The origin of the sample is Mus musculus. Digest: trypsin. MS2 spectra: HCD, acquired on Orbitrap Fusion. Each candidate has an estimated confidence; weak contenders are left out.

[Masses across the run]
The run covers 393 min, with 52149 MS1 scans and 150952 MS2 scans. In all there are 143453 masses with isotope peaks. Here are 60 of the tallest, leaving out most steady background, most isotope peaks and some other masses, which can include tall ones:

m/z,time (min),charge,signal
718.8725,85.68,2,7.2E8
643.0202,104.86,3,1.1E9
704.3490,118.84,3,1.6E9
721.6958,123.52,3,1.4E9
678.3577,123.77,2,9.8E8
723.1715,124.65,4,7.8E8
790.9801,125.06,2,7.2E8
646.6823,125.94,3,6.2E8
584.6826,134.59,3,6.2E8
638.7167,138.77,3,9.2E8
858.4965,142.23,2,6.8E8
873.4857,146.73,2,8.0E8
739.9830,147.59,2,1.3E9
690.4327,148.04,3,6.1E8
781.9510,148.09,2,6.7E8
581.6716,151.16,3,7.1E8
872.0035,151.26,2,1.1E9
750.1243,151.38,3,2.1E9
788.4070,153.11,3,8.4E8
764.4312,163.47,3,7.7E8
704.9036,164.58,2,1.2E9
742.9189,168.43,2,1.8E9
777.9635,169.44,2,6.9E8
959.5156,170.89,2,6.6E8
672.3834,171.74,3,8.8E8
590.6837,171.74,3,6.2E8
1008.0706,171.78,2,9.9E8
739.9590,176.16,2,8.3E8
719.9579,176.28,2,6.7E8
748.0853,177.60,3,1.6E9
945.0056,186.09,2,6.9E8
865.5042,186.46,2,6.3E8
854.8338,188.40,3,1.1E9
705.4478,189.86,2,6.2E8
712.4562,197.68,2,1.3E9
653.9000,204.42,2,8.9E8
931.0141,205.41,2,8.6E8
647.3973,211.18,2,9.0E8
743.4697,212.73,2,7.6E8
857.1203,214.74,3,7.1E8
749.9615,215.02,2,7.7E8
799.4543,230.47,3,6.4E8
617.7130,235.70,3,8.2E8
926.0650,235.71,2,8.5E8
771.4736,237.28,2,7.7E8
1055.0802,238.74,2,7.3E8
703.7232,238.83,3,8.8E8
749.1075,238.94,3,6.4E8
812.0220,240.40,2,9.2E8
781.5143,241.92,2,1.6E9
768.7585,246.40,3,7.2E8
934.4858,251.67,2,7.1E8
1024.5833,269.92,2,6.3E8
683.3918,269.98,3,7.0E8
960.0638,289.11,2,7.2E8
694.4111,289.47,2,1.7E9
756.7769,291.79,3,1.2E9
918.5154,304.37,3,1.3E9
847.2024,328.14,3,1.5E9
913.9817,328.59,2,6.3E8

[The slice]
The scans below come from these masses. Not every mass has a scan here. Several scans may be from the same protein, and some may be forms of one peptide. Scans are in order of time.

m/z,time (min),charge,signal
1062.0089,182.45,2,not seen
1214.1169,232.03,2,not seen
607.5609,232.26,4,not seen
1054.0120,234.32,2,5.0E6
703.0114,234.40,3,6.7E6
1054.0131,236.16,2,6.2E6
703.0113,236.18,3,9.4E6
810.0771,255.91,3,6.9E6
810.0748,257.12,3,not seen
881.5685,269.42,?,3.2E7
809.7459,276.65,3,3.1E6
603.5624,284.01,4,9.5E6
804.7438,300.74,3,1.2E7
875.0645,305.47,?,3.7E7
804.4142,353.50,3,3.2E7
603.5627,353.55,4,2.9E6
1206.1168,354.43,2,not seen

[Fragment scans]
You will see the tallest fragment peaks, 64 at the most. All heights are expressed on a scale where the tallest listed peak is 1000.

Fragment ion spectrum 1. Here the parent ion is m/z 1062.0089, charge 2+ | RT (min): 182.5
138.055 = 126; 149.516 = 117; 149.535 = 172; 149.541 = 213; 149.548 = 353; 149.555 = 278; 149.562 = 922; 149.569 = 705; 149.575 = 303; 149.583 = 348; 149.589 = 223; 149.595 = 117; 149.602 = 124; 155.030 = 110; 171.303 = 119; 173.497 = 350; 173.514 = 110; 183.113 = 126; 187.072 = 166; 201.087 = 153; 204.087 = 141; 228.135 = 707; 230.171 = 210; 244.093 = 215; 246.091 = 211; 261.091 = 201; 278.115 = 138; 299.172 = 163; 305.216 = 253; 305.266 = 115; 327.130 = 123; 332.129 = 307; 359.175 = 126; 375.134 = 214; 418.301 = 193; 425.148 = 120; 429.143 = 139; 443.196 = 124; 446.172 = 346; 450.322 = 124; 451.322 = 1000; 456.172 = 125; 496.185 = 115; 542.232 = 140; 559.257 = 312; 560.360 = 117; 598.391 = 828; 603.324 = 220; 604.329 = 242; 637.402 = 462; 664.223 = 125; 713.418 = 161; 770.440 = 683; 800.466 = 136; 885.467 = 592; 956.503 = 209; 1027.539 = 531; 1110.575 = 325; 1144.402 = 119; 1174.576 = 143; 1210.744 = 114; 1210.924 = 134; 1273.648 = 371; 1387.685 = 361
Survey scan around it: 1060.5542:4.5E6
Fragment ions: 451.322 = y1, 598.391 = y2, 713.418 = y3, 770.440 = y4, 885.467 = y5, 956.503 = y6, 1027.539 = y7, 1174.576 = y8, 228.135 = b2, 359.175 = b3, 559.257 = b5, 1110.575 = y8-64, 1273.648 = y9-64, 1387.685 = y10-64, 542.232 = b5-17, 244.093 = int. ADG, 299.172 = int. AIN, 332.129 = int. MEA, 375.134 = int. NME, 425.148 = int. NYM[Oxidation], 446.172 = int. NMEA, 496.185 = int. NYM[Oxidation]A, 305.216 = tag ion
Putative IDs:
  LNMEAINYM[Oxidation]AADGDFK[TMTpro] (99%)

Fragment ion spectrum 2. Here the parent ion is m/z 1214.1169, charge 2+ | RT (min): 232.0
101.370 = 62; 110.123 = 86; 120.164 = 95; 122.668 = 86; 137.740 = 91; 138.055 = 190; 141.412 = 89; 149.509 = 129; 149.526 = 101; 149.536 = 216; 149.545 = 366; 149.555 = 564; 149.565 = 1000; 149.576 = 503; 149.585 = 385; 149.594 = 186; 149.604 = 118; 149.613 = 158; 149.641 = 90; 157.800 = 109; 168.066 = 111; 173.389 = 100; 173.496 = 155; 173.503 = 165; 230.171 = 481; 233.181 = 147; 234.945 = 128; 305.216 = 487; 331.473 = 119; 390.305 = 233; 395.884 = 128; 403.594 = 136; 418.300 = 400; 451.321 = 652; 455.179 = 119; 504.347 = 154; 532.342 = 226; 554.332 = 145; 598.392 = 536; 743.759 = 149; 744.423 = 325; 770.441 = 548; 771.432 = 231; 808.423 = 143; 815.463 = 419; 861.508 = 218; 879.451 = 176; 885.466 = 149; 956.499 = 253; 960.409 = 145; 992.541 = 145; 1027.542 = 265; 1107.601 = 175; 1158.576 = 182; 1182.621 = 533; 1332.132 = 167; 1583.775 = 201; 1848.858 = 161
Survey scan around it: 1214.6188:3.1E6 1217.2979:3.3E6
Compared with scan 1, this peptide measures about 304.22 Da heavier. Recurring here: that scan's y1, y2, y4, y5, y6 and y7. Shifted by that mass: scan 1's b2 to 532.342.
Fragment ions: 451.321 = y1, 598.392 = y2, 770.441 = y4, 885.466 = y5, 956.499 = y6, 1027.542 = y7, 1158.576 = y8, 418.300 = b1, 532.342 = b2, 808.423 = b4, 879.451 = b5, 992.541 = b6, 744.423 = b4-64, 815.463 = b5-64, 390.305 = a1, 504.347 = a2, 305.216 = tag ion
Putative IDs:
  [TMTpro]-LNM[Oxidation]EAINYMAADGDFK[TMTpro] (99%)

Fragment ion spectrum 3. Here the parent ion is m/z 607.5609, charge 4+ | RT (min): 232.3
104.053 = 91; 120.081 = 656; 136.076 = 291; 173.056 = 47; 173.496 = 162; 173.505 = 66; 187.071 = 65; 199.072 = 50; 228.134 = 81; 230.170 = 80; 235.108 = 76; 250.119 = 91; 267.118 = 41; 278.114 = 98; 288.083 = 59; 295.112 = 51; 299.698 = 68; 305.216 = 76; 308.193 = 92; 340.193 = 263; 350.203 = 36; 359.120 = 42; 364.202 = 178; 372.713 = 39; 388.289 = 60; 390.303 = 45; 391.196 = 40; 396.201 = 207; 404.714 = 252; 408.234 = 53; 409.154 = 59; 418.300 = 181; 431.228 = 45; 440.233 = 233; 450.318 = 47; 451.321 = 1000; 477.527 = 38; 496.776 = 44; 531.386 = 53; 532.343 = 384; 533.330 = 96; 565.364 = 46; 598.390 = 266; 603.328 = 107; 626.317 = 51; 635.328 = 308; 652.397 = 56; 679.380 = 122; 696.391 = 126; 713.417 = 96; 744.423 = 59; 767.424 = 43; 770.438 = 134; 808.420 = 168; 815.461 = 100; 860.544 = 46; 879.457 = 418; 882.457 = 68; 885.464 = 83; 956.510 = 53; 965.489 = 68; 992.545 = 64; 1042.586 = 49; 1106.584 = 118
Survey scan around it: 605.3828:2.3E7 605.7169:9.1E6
Same neutral mass as scan 2, at another charge and at about the same time. Recurring here: scan 2's b4, b5, b6, y1, y2, y4, y5 and y6.
Fragment ions: 451.321 = y1, 598.390 = y2, 299.698 = y2^2+, 713.417 = y3, 770.438 = y4, 885.464 = y5, 956.510 = y6, 418.300 = b1, 532.343 = b2, 679.380 = b3, 808.420 = b4, 879.457 = b5, 992.545 = b6, 1106.584 = b7, 696.391 = y3-17, 744.423 = b4-64, 815.461 = b5-64, 1042.586 = b7-64, 390.303 = a1, 173.056 = int. DG, 187.071 = int. AD, 228.134 = int. IN, 250.119 = int. NY-28, 267.118 = int. YM-28, 278.114 = int. NY, 288.083 = int. DGD, 295.112 = int. YM, 359.120 = int. ADGD, 391.196 = int. INY, 409.154 = int. NYM, 104.053 = immonium M, 120.081 = immonium F, 136.076 = immonium Y, 305.216 = tag ion
Putative IDs:
  [TMTpro]-LNM[Oxidation]EAINYMAADGDFK[TMTpro] (99%)

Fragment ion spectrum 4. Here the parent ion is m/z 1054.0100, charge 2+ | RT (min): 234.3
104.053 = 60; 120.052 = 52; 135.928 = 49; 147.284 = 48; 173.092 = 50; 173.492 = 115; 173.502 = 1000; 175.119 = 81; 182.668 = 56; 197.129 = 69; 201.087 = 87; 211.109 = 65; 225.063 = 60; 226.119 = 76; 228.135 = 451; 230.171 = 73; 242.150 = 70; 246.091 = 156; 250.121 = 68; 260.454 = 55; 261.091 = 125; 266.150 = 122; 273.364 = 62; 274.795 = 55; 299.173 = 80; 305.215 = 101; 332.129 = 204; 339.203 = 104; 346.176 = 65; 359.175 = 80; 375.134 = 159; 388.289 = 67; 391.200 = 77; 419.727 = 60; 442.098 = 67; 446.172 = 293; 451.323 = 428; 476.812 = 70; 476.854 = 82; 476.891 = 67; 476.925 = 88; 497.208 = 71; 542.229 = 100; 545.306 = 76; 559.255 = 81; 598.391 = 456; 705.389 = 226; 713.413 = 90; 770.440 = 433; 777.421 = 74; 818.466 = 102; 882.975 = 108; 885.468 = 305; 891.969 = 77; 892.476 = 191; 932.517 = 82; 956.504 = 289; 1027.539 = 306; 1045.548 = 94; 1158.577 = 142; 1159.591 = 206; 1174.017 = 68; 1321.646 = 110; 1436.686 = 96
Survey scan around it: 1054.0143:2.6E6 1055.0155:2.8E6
Compared with scan 1, the neutral mass is about 16.00 Da lighter. Shared peaks include scan 1's b5, y1, y2, y3, y4, y5, y6 and y7. Moved by the same mass: scan 1's y8 to 1158.577.
Fragment ions: 451.323 = y1, 598.391 = y2, 713.413 = y3, 770.440 = y4, 885.468 = y5, 956.504 = y6, 1027.539 = y7, 1158.577 = y8, 1321.646 = y9, 228.135 = b2, 359.175 = b3, 559.255 = b5, 211.109 = b2-17, 542.229 = b5-17, 299.173 = int. AIN, 332.129 = int. MEA, 375.134 = int. NME, 391.200 = int. INY, 446.172 = int. NMEA, 104.053 = immonium M, 305.215 = tag ion
Putative IDs:
  LNMEAINYMAADGDFK[TMTpro] (99%)

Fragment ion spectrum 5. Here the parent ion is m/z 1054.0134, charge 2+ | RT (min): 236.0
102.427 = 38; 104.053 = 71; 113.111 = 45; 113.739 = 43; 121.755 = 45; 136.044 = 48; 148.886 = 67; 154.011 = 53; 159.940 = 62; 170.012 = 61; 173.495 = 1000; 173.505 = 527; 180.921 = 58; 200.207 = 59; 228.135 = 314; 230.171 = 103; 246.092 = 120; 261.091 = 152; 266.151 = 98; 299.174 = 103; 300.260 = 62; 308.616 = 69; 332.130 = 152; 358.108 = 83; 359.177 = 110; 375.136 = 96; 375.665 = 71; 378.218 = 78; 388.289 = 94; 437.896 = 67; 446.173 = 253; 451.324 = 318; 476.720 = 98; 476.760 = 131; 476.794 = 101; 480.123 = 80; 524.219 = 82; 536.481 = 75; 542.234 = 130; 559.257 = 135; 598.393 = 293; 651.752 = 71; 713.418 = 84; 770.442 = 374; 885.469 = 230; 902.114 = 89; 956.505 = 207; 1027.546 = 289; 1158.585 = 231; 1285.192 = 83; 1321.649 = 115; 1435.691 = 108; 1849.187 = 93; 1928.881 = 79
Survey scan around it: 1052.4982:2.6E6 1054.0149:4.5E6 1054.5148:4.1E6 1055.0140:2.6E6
Same precursor as scan 4, but 2 min later. The peaks in common include that scan's y2, y3, y4, y5, y6, y7, y8 and y9.
Fragment ions: 451.324 = y1, 598.393 = y2, 713.418 = y3, 770.442 = y4, 885.469 = y5, 956.505 = y6, 1027.546 = y7, 1158.585 = y8, 1321.649 = y9, 1435.691 = y10, 228.135 = b2, 359.177 = b3, 559.257 = b5, 542.234 = b5-17, 299.174 = int. AIN, 332.130 = int. MEA, 375.136 = int. NME, 446.173 = int. NMEA, 104.053 = immonium M
Putative IDs:
  LNMEAINYMAADGDFK[TMTpro] (99%)

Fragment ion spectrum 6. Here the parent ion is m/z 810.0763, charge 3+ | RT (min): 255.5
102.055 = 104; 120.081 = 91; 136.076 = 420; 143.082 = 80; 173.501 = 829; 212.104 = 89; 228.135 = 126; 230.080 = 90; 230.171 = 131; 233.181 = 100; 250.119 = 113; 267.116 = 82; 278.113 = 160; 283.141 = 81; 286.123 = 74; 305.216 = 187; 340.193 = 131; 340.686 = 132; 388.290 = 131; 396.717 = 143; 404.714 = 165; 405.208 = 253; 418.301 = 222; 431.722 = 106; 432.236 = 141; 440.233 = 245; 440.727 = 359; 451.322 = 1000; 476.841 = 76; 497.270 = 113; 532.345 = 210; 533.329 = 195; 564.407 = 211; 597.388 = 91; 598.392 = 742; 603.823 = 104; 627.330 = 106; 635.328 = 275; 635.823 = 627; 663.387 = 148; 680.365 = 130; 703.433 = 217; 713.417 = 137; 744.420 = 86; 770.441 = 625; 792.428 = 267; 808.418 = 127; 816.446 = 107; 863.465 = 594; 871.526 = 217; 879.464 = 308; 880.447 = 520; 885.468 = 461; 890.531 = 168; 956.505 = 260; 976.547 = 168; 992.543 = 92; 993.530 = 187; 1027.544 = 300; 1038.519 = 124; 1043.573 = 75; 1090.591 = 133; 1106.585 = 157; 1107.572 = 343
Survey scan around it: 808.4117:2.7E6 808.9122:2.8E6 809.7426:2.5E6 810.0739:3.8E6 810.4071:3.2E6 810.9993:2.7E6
Relative to scan 2, this peptide measures about 0.99 Da heavier. Shared peaks include that scan's b1, y1, y2, y4, y5, y6 and y7. Shifted by that mass: that scan's b2 to 533.329, b5 to 880.447, b6 to 993.530.
Fragment ions: 451.322 = y1, 598.392 = y2, 713.417 = y3, 770.441 = y4, 885.468 = y5, 956.505 = y6, 1027.544 = y7, 418.301 = b1, 533.329 = b2, 680.365 = b3, 880.447 = b5, 993.530 = b6, 1107.572 = b7, 816.446 = b5-64, 1043.573 = b7-64, 102.055 = immonium E, 120.081 = immonium F, 136.076 = immonium Y, 305.216 = tag ion
Putative IDs:
  [TMTpro]-LN[Deamidated]M[Oxidation]EAINYMAADGDFK[TMTpro] (95%)

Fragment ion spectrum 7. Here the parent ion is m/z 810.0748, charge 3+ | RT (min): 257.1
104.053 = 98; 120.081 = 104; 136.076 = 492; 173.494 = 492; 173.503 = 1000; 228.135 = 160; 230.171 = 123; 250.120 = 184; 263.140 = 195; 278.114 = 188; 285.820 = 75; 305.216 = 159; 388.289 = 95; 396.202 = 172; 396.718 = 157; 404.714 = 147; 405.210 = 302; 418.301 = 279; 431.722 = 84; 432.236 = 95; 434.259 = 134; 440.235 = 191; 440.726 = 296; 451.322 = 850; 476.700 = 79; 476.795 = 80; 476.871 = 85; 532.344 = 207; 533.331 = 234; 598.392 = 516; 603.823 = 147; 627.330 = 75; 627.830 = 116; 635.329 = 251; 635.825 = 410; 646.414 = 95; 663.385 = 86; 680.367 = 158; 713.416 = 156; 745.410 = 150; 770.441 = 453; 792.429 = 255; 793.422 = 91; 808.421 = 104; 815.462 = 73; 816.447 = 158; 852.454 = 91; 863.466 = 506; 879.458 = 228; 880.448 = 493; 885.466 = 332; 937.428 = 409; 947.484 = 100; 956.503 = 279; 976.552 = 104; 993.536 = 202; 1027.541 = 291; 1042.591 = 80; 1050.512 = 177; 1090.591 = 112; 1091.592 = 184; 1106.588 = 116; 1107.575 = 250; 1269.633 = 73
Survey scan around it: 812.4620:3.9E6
The same precursor as scan 6, but 2 min later. The peaks in common include scan 6's b7, y1, y2, y3, y4, y5, y6 and y7.
Fragment ions: 451.322 = y1, 598.392 = y2, 713.416 = y3, 770.441 = y4, 885.466 = y5, 956.503 = y6, 1027.541 = y7, 418.301 = b1, 533.331 = b2, 680.367 = b3, 880.448 = b5, 993.536 = b6, 1107.575 = b7, 745.410 = b4-64, 816.447 = b5-64, 852.454 = a5, 104.053 = immonium M, 120.081 = immonium F, 136.076 = immonium Y, 305.216 = tag ion
Putative IDs:
  [TMTpro]-LN[Deamidated]M[Oxidation]EAINYMAADGDFK[TMTpro] (90%)

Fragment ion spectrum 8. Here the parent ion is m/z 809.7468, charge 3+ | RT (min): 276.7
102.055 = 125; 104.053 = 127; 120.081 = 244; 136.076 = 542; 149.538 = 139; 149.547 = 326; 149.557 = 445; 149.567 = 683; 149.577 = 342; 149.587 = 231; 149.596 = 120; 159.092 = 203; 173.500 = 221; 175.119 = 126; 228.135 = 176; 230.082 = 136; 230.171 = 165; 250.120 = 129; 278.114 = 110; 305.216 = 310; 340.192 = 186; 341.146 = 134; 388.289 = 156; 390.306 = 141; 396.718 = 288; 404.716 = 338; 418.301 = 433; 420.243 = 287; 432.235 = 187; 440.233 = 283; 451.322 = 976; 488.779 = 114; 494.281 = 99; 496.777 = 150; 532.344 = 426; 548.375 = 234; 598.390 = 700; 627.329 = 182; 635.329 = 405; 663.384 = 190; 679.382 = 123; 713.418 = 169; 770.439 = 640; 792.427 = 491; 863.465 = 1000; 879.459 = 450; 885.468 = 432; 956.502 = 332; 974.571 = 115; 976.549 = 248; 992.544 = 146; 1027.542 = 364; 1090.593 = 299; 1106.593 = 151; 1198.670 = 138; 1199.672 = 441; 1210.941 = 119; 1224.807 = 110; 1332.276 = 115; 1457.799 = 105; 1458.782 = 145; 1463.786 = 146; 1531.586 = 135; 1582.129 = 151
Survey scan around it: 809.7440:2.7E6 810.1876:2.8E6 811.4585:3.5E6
The same neutral mass as scan 2, at another charge, but 45 min later. A modification may sit on another residue here, which would move the fragments between the two sites. The peaks in common include scan 2's b1, b2, y1, y2, y4, y5, y6 and y7.
Fragment ions: 451.322 = y1, 598.390 = y2, 713.418 = y3, 770.439 = y4, 885.468 = y5, 956.502 = y6, 1027.542 = y7, 418.301 = b1, 532.344 = b2, 663.384 = b3, 792.427 = b4, 863.465 = b5, 976.549 = b6, 1090.593 = b7, 390.306 = a1, 228.135 = int. IN, 250.120 = int. NY-28, 278.114 = int. NY, 102.055 = immonium E, 104.053 = immonium M, 120.081 = immonium F, 136.076 = immonium Y, 305.216 = tag ion
Putative IDs:
  [TMTpro]-LNMEAINYM[Oxidation]AADGDFK[TMTpro] (95%)

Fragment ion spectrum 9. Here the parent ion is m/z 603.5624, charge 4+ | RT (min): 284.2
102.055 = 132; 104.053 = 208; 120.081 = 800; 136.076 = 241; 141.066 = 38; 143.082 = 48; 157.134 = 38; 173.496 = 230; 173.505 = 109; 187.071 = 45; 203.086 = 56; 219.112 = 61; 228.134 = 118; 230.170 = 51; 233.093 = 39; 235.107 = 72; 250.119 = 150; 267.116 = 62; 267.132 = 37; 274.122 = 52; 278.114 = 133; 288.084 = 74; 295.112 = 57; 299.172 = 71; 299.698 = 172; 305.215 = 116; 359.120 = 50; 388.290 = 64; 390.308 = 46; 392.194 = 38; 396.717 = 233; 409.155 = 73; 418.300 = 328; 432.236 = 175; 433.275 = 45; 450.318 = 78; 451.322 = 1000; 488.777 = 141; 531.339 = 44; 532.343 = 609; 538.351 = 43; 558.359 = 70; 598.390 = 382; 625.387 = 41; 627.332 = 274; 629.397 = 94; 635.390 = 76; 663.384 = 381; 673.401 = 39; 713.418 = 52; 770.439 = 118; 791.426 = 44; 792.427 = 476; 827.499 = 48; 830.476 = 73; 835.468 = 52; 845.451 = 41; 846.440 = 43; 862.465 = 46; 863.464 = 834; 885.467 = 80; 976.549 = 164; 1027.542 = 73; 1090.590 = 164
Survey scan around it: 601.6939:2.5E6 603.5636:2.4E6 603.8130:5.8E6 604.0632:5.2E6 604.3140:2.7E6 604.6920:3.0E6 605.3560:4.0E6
Compared with scan 5, this peptide measures about 304.21 Da heavier. Shared peaks include that scan's y1, y2, y3, y4, y5 and y7. Moved by the same mass: scan 5's b2 to 532.343, b3 to 663.384, b5 to 863.464.
Fragment ions: 451.322 = y1, 598.390 = y2, 299.698 = y2^2+, 713.418 = y3, 770.439 = y4, 885.467 = y5, 1027.542 = y7, 418.300 = b1, 532.343 = b2, 663.384 = b3, 792.427 = b4, 863.464 = b5, 976.549 = b6, 1090.590 = b7, 845.451 = b5-18, 846.440 = b5-17, 390.308 = a1, 635.390 = a3, 835.468 = a5, 143.082 = int. AA, 187.071 = int. AD, 203.086 = int. MA, 228.134 = int. IN, 250.119 = int. NY-28, 267.116 = int. YM-28, 274.122 = int. MAA, 278.114 = int. NY, 288.084 = int. DGD, 295.112 = int. YM, 299.172 = int. AIN, 359.120 = int. ADGD, 409.155 = int. NYM, 102.055 = immonium E, 104.053 = immonium M, 120.081 = immonium F, 136.076 = immonium Y, 305.215 = tag ion
Putative IDs:
  [TMTpro]-LNMEAINYMAADGDFK[TMTpro] (99%)

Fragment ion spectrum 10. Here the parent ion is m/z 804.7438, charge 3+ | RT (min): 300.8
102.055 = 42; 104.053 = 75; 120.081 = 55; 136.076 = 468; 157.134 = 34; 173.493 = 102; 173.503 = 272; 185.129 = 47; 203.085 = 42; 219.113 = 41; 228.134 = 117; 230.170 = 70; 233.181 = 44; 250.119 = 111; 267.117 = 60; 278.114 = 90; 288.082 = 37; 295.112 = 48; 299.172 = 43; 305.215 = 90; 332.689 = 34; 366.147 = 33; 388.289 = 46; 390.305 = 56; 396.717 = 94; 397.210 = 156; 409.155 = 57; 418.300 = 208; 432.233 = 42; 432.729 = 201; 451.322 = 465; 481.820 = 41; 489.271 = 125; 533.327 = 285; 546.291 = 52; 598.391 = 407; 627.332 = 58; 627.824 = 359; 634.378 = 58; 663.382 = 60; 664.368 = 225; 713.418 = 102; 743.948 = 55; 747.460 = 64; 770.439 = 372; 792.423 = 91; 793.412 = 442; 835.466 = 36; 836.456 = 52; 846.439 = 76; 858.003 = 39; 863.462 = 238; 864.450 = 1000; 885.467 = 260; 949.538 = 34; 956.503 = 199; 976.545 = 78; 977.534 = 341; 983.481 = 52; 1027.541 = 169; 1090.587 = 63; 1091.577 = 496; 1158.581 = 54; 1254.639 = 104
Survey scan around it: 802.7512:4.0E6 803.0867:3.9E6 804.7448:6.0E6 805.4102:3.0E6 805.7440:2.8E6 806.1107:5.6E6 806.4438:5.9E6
Against scan 9, the neutral mass is about 0.99 Da heavier. Shared peaks include scan 9's b1, y1, y2, y3, y4, y5 and y7. Moved by the same mass: scan 9's b2 to 533.327, b3 to 664.368, b4 to 793.412, b5 to 864.450, b6 to 977.534.
Fragment ions: 451.322 = y1, 598.391 = y2, 713.418 = y3, 770.439 = y4, 885.467 = y5, 956.503 = y6, 1027.541 = y7, 1158.581 = y8, 418.300 = b1, 533.327 = b2, 664.368 = b3, 793.412 = b4, 864.450 = b5, 977.534 = b6, 1091.577 = b7, 1254.639 = b8, 846.439 = b5-18, 390.305 = a1, 836.456 = a5, 949.538 = a6, 157.134 = int. AI-28, 185.129 = int. AI, 203.085 = int. MA, 228.134 = int. IN, 250.119 = int. NY-28, 267.117 = int. YM-28, 278.114 = int. NY, 288.082 = int. DGD, 295.112 = int. YM, 299.172 = int. AIN, 366.147 = int. YMA, 409.155 = int. NYM, 102.055 = immonium E, 104.053 = immonium M, 120.081 = immonium F, 136.076 = immonium Y, 305.215 = tag ion
Putative IDs:
  [TMTpro]-LN[Deamidated]MEAINYMAADGDFK[TMTpro] (99%)

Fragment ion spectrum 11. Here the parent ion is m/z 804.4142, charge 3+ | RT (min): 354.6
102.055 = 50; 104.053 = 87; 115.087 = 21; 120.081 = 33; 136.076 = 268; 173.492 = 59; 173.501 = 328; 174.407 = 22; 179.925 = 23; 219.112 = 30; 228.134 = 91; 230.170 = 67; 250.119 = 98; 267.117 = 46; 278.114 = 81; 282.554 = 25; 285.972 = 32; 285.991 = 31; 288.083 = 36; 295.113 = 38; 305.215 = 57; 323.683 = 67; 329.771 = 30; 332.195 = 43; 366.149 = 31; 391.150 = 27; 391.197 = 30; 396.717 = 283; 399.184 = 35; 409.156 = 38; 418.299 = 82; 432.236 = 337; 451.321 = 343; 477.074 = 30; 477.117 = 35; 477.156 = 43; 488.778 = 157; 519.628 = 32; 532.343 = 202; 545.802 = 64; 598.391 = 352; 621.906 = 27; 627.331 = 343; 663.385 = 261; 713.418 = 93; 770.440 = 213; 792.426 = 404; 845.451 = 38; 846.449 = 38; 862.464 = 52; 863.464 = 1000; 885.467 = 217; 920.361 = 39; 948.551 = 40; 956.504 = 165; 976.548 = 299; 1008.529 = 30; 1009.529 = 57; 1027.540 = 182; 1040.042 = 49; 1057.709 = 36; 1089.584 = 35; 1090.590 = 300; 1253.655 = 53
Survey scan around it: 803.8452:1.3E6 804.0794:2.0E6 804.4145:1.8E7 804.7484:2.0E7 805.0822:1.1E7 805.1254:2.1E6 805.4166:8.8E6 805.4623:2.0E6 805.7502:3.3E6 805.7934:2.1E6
The same neutral mass as scan 9, in a different charge state, but 70 min later. Recurring here: that scan's b6, b7, y1, y2, y3, y4, y5 and y7.
Fragment ions: 451.321 = y1, 598.391 = y2, 713.418 = y3, 770.440 = y4, 885.467 = y5, 956.504 = y6, 1027.540 = y7, 418.299 = b1, 532.343 = b2, 663.385 = b3, 792.426 = b4, 863.464 = b5, 976.548 = b6, 1090.590 = b7, 1253.655 = b8, 1009.529 = y7-18, 845.451 = b5-18, 948.551 = a6, 228.134 = int. IN, 250.119 = int. NY-28, 267.117 = int. YM-28, 278.114 = int. NY, 288.083 = int. DGD, 295.113 = int. YM, 366.149 = int. YMA, 391.197 = int. INY, 409.156 = int. NYM, 102.055 = immonium E, 104.053 = immonium M, 120.081 = immonium F, 136.076 = immonium Y, 305.215 = tag ion, 846.449 = b5-18 M+1
Putative IDs:
  [TMTpro]-LNMEAINYMAADGDFK[TMTpro] (99%)

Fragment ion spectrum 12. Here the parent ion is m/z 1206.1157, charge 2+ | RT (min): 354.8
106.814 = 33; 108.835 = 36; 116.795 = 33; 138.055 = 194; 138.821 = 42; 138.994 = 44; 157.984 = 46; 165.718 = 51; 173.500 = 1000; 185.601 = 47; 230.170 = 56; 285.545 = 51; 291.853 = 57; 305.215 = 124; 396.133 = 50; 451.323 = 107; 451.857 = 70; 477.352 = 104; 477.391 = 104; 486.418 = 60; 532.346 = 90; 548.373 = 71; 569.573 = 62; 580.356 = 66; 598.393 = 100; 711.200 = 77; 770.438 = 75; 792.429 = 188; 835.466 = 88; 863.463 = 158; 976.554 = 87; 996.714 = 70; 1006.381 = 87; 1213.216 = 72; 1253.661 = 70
Same neutral mass as scan 9, at another charge, but 71 min later. Recurring here: that scan's b2, b4, b5, b6, y1, y2 and y4.
Fragment ions: 451.323 = y1, 598.393 = y2, 770.438 = y4, 532.346 = b2, 792.429 = b4, 863.463 = b5, 976.554 = b6, 1253.661 = b8, 305.215 = tag ion
Putative IDs:
  [TMTpro]-LNMEAINYMAADGDFK[TMTpro] (99%)

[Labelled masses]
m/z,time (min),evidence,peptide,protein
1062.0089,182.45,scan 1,LNMEAINYM[Oxidation]AADGDFK[TMTpro],Lgals1
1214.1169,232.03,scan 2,[TMTpro]-LNM[Oxidation]EAINYMAADGDFK[TMTpro],Lgals1
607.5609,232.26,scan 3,[TMTpro]-LNM[Oxidation]EAINYMAADGDFK[TMTpro],Lgals1
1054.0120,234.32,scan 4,LNMEAINYMAADGDFK[TMTpro],Lgals1
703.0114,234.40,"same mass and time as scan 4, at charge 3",LNMEAINYMAADGDFK[TMTpro],Lgals1
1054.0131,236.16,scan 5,LNMEAINYMAADGDFK[TMTpro],Lgals1
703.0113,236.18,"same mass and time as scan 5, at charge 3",LNMEAINYMAADGDFK[TMTpro],Lgals1
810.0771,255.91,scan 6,[TMTpro]-LN[Deamidated]M[Oxidation]EAINYMAADGDFK[TMTpro],Lgals1
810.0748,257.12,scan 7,[TMTpro]-LN[Deamidated]M[Oxidation]EAINYMAADGDFK[TMTpro],Lgals1
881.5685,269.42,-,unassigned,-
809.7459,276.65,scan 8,[TMTpro]-LNMEAINYM[Oxidation]AADGDFK[TMTpro],Lgals1
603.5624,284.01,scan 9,[TMTpro]-LNMEAINYMAADGDFK[TMTpro],Lgals1
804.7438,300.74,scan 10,[TMTpro]-LN[Deamidated]MEAINYMAADGDFK[TMTpro],Lgals1
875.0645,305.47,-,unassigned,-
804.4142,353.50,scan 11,[TMTpro]-LNMEAINYMAADGDFK[TMTpro],Lgals1
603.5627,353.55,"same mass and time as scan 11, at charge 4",[TMTpro]-LNMEAINYMAADGDFK[TMTpro],Lgals1
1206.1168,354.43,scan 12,[TMTpro]-LNMEAINYMAADGDFK[TMTpro],Lgals1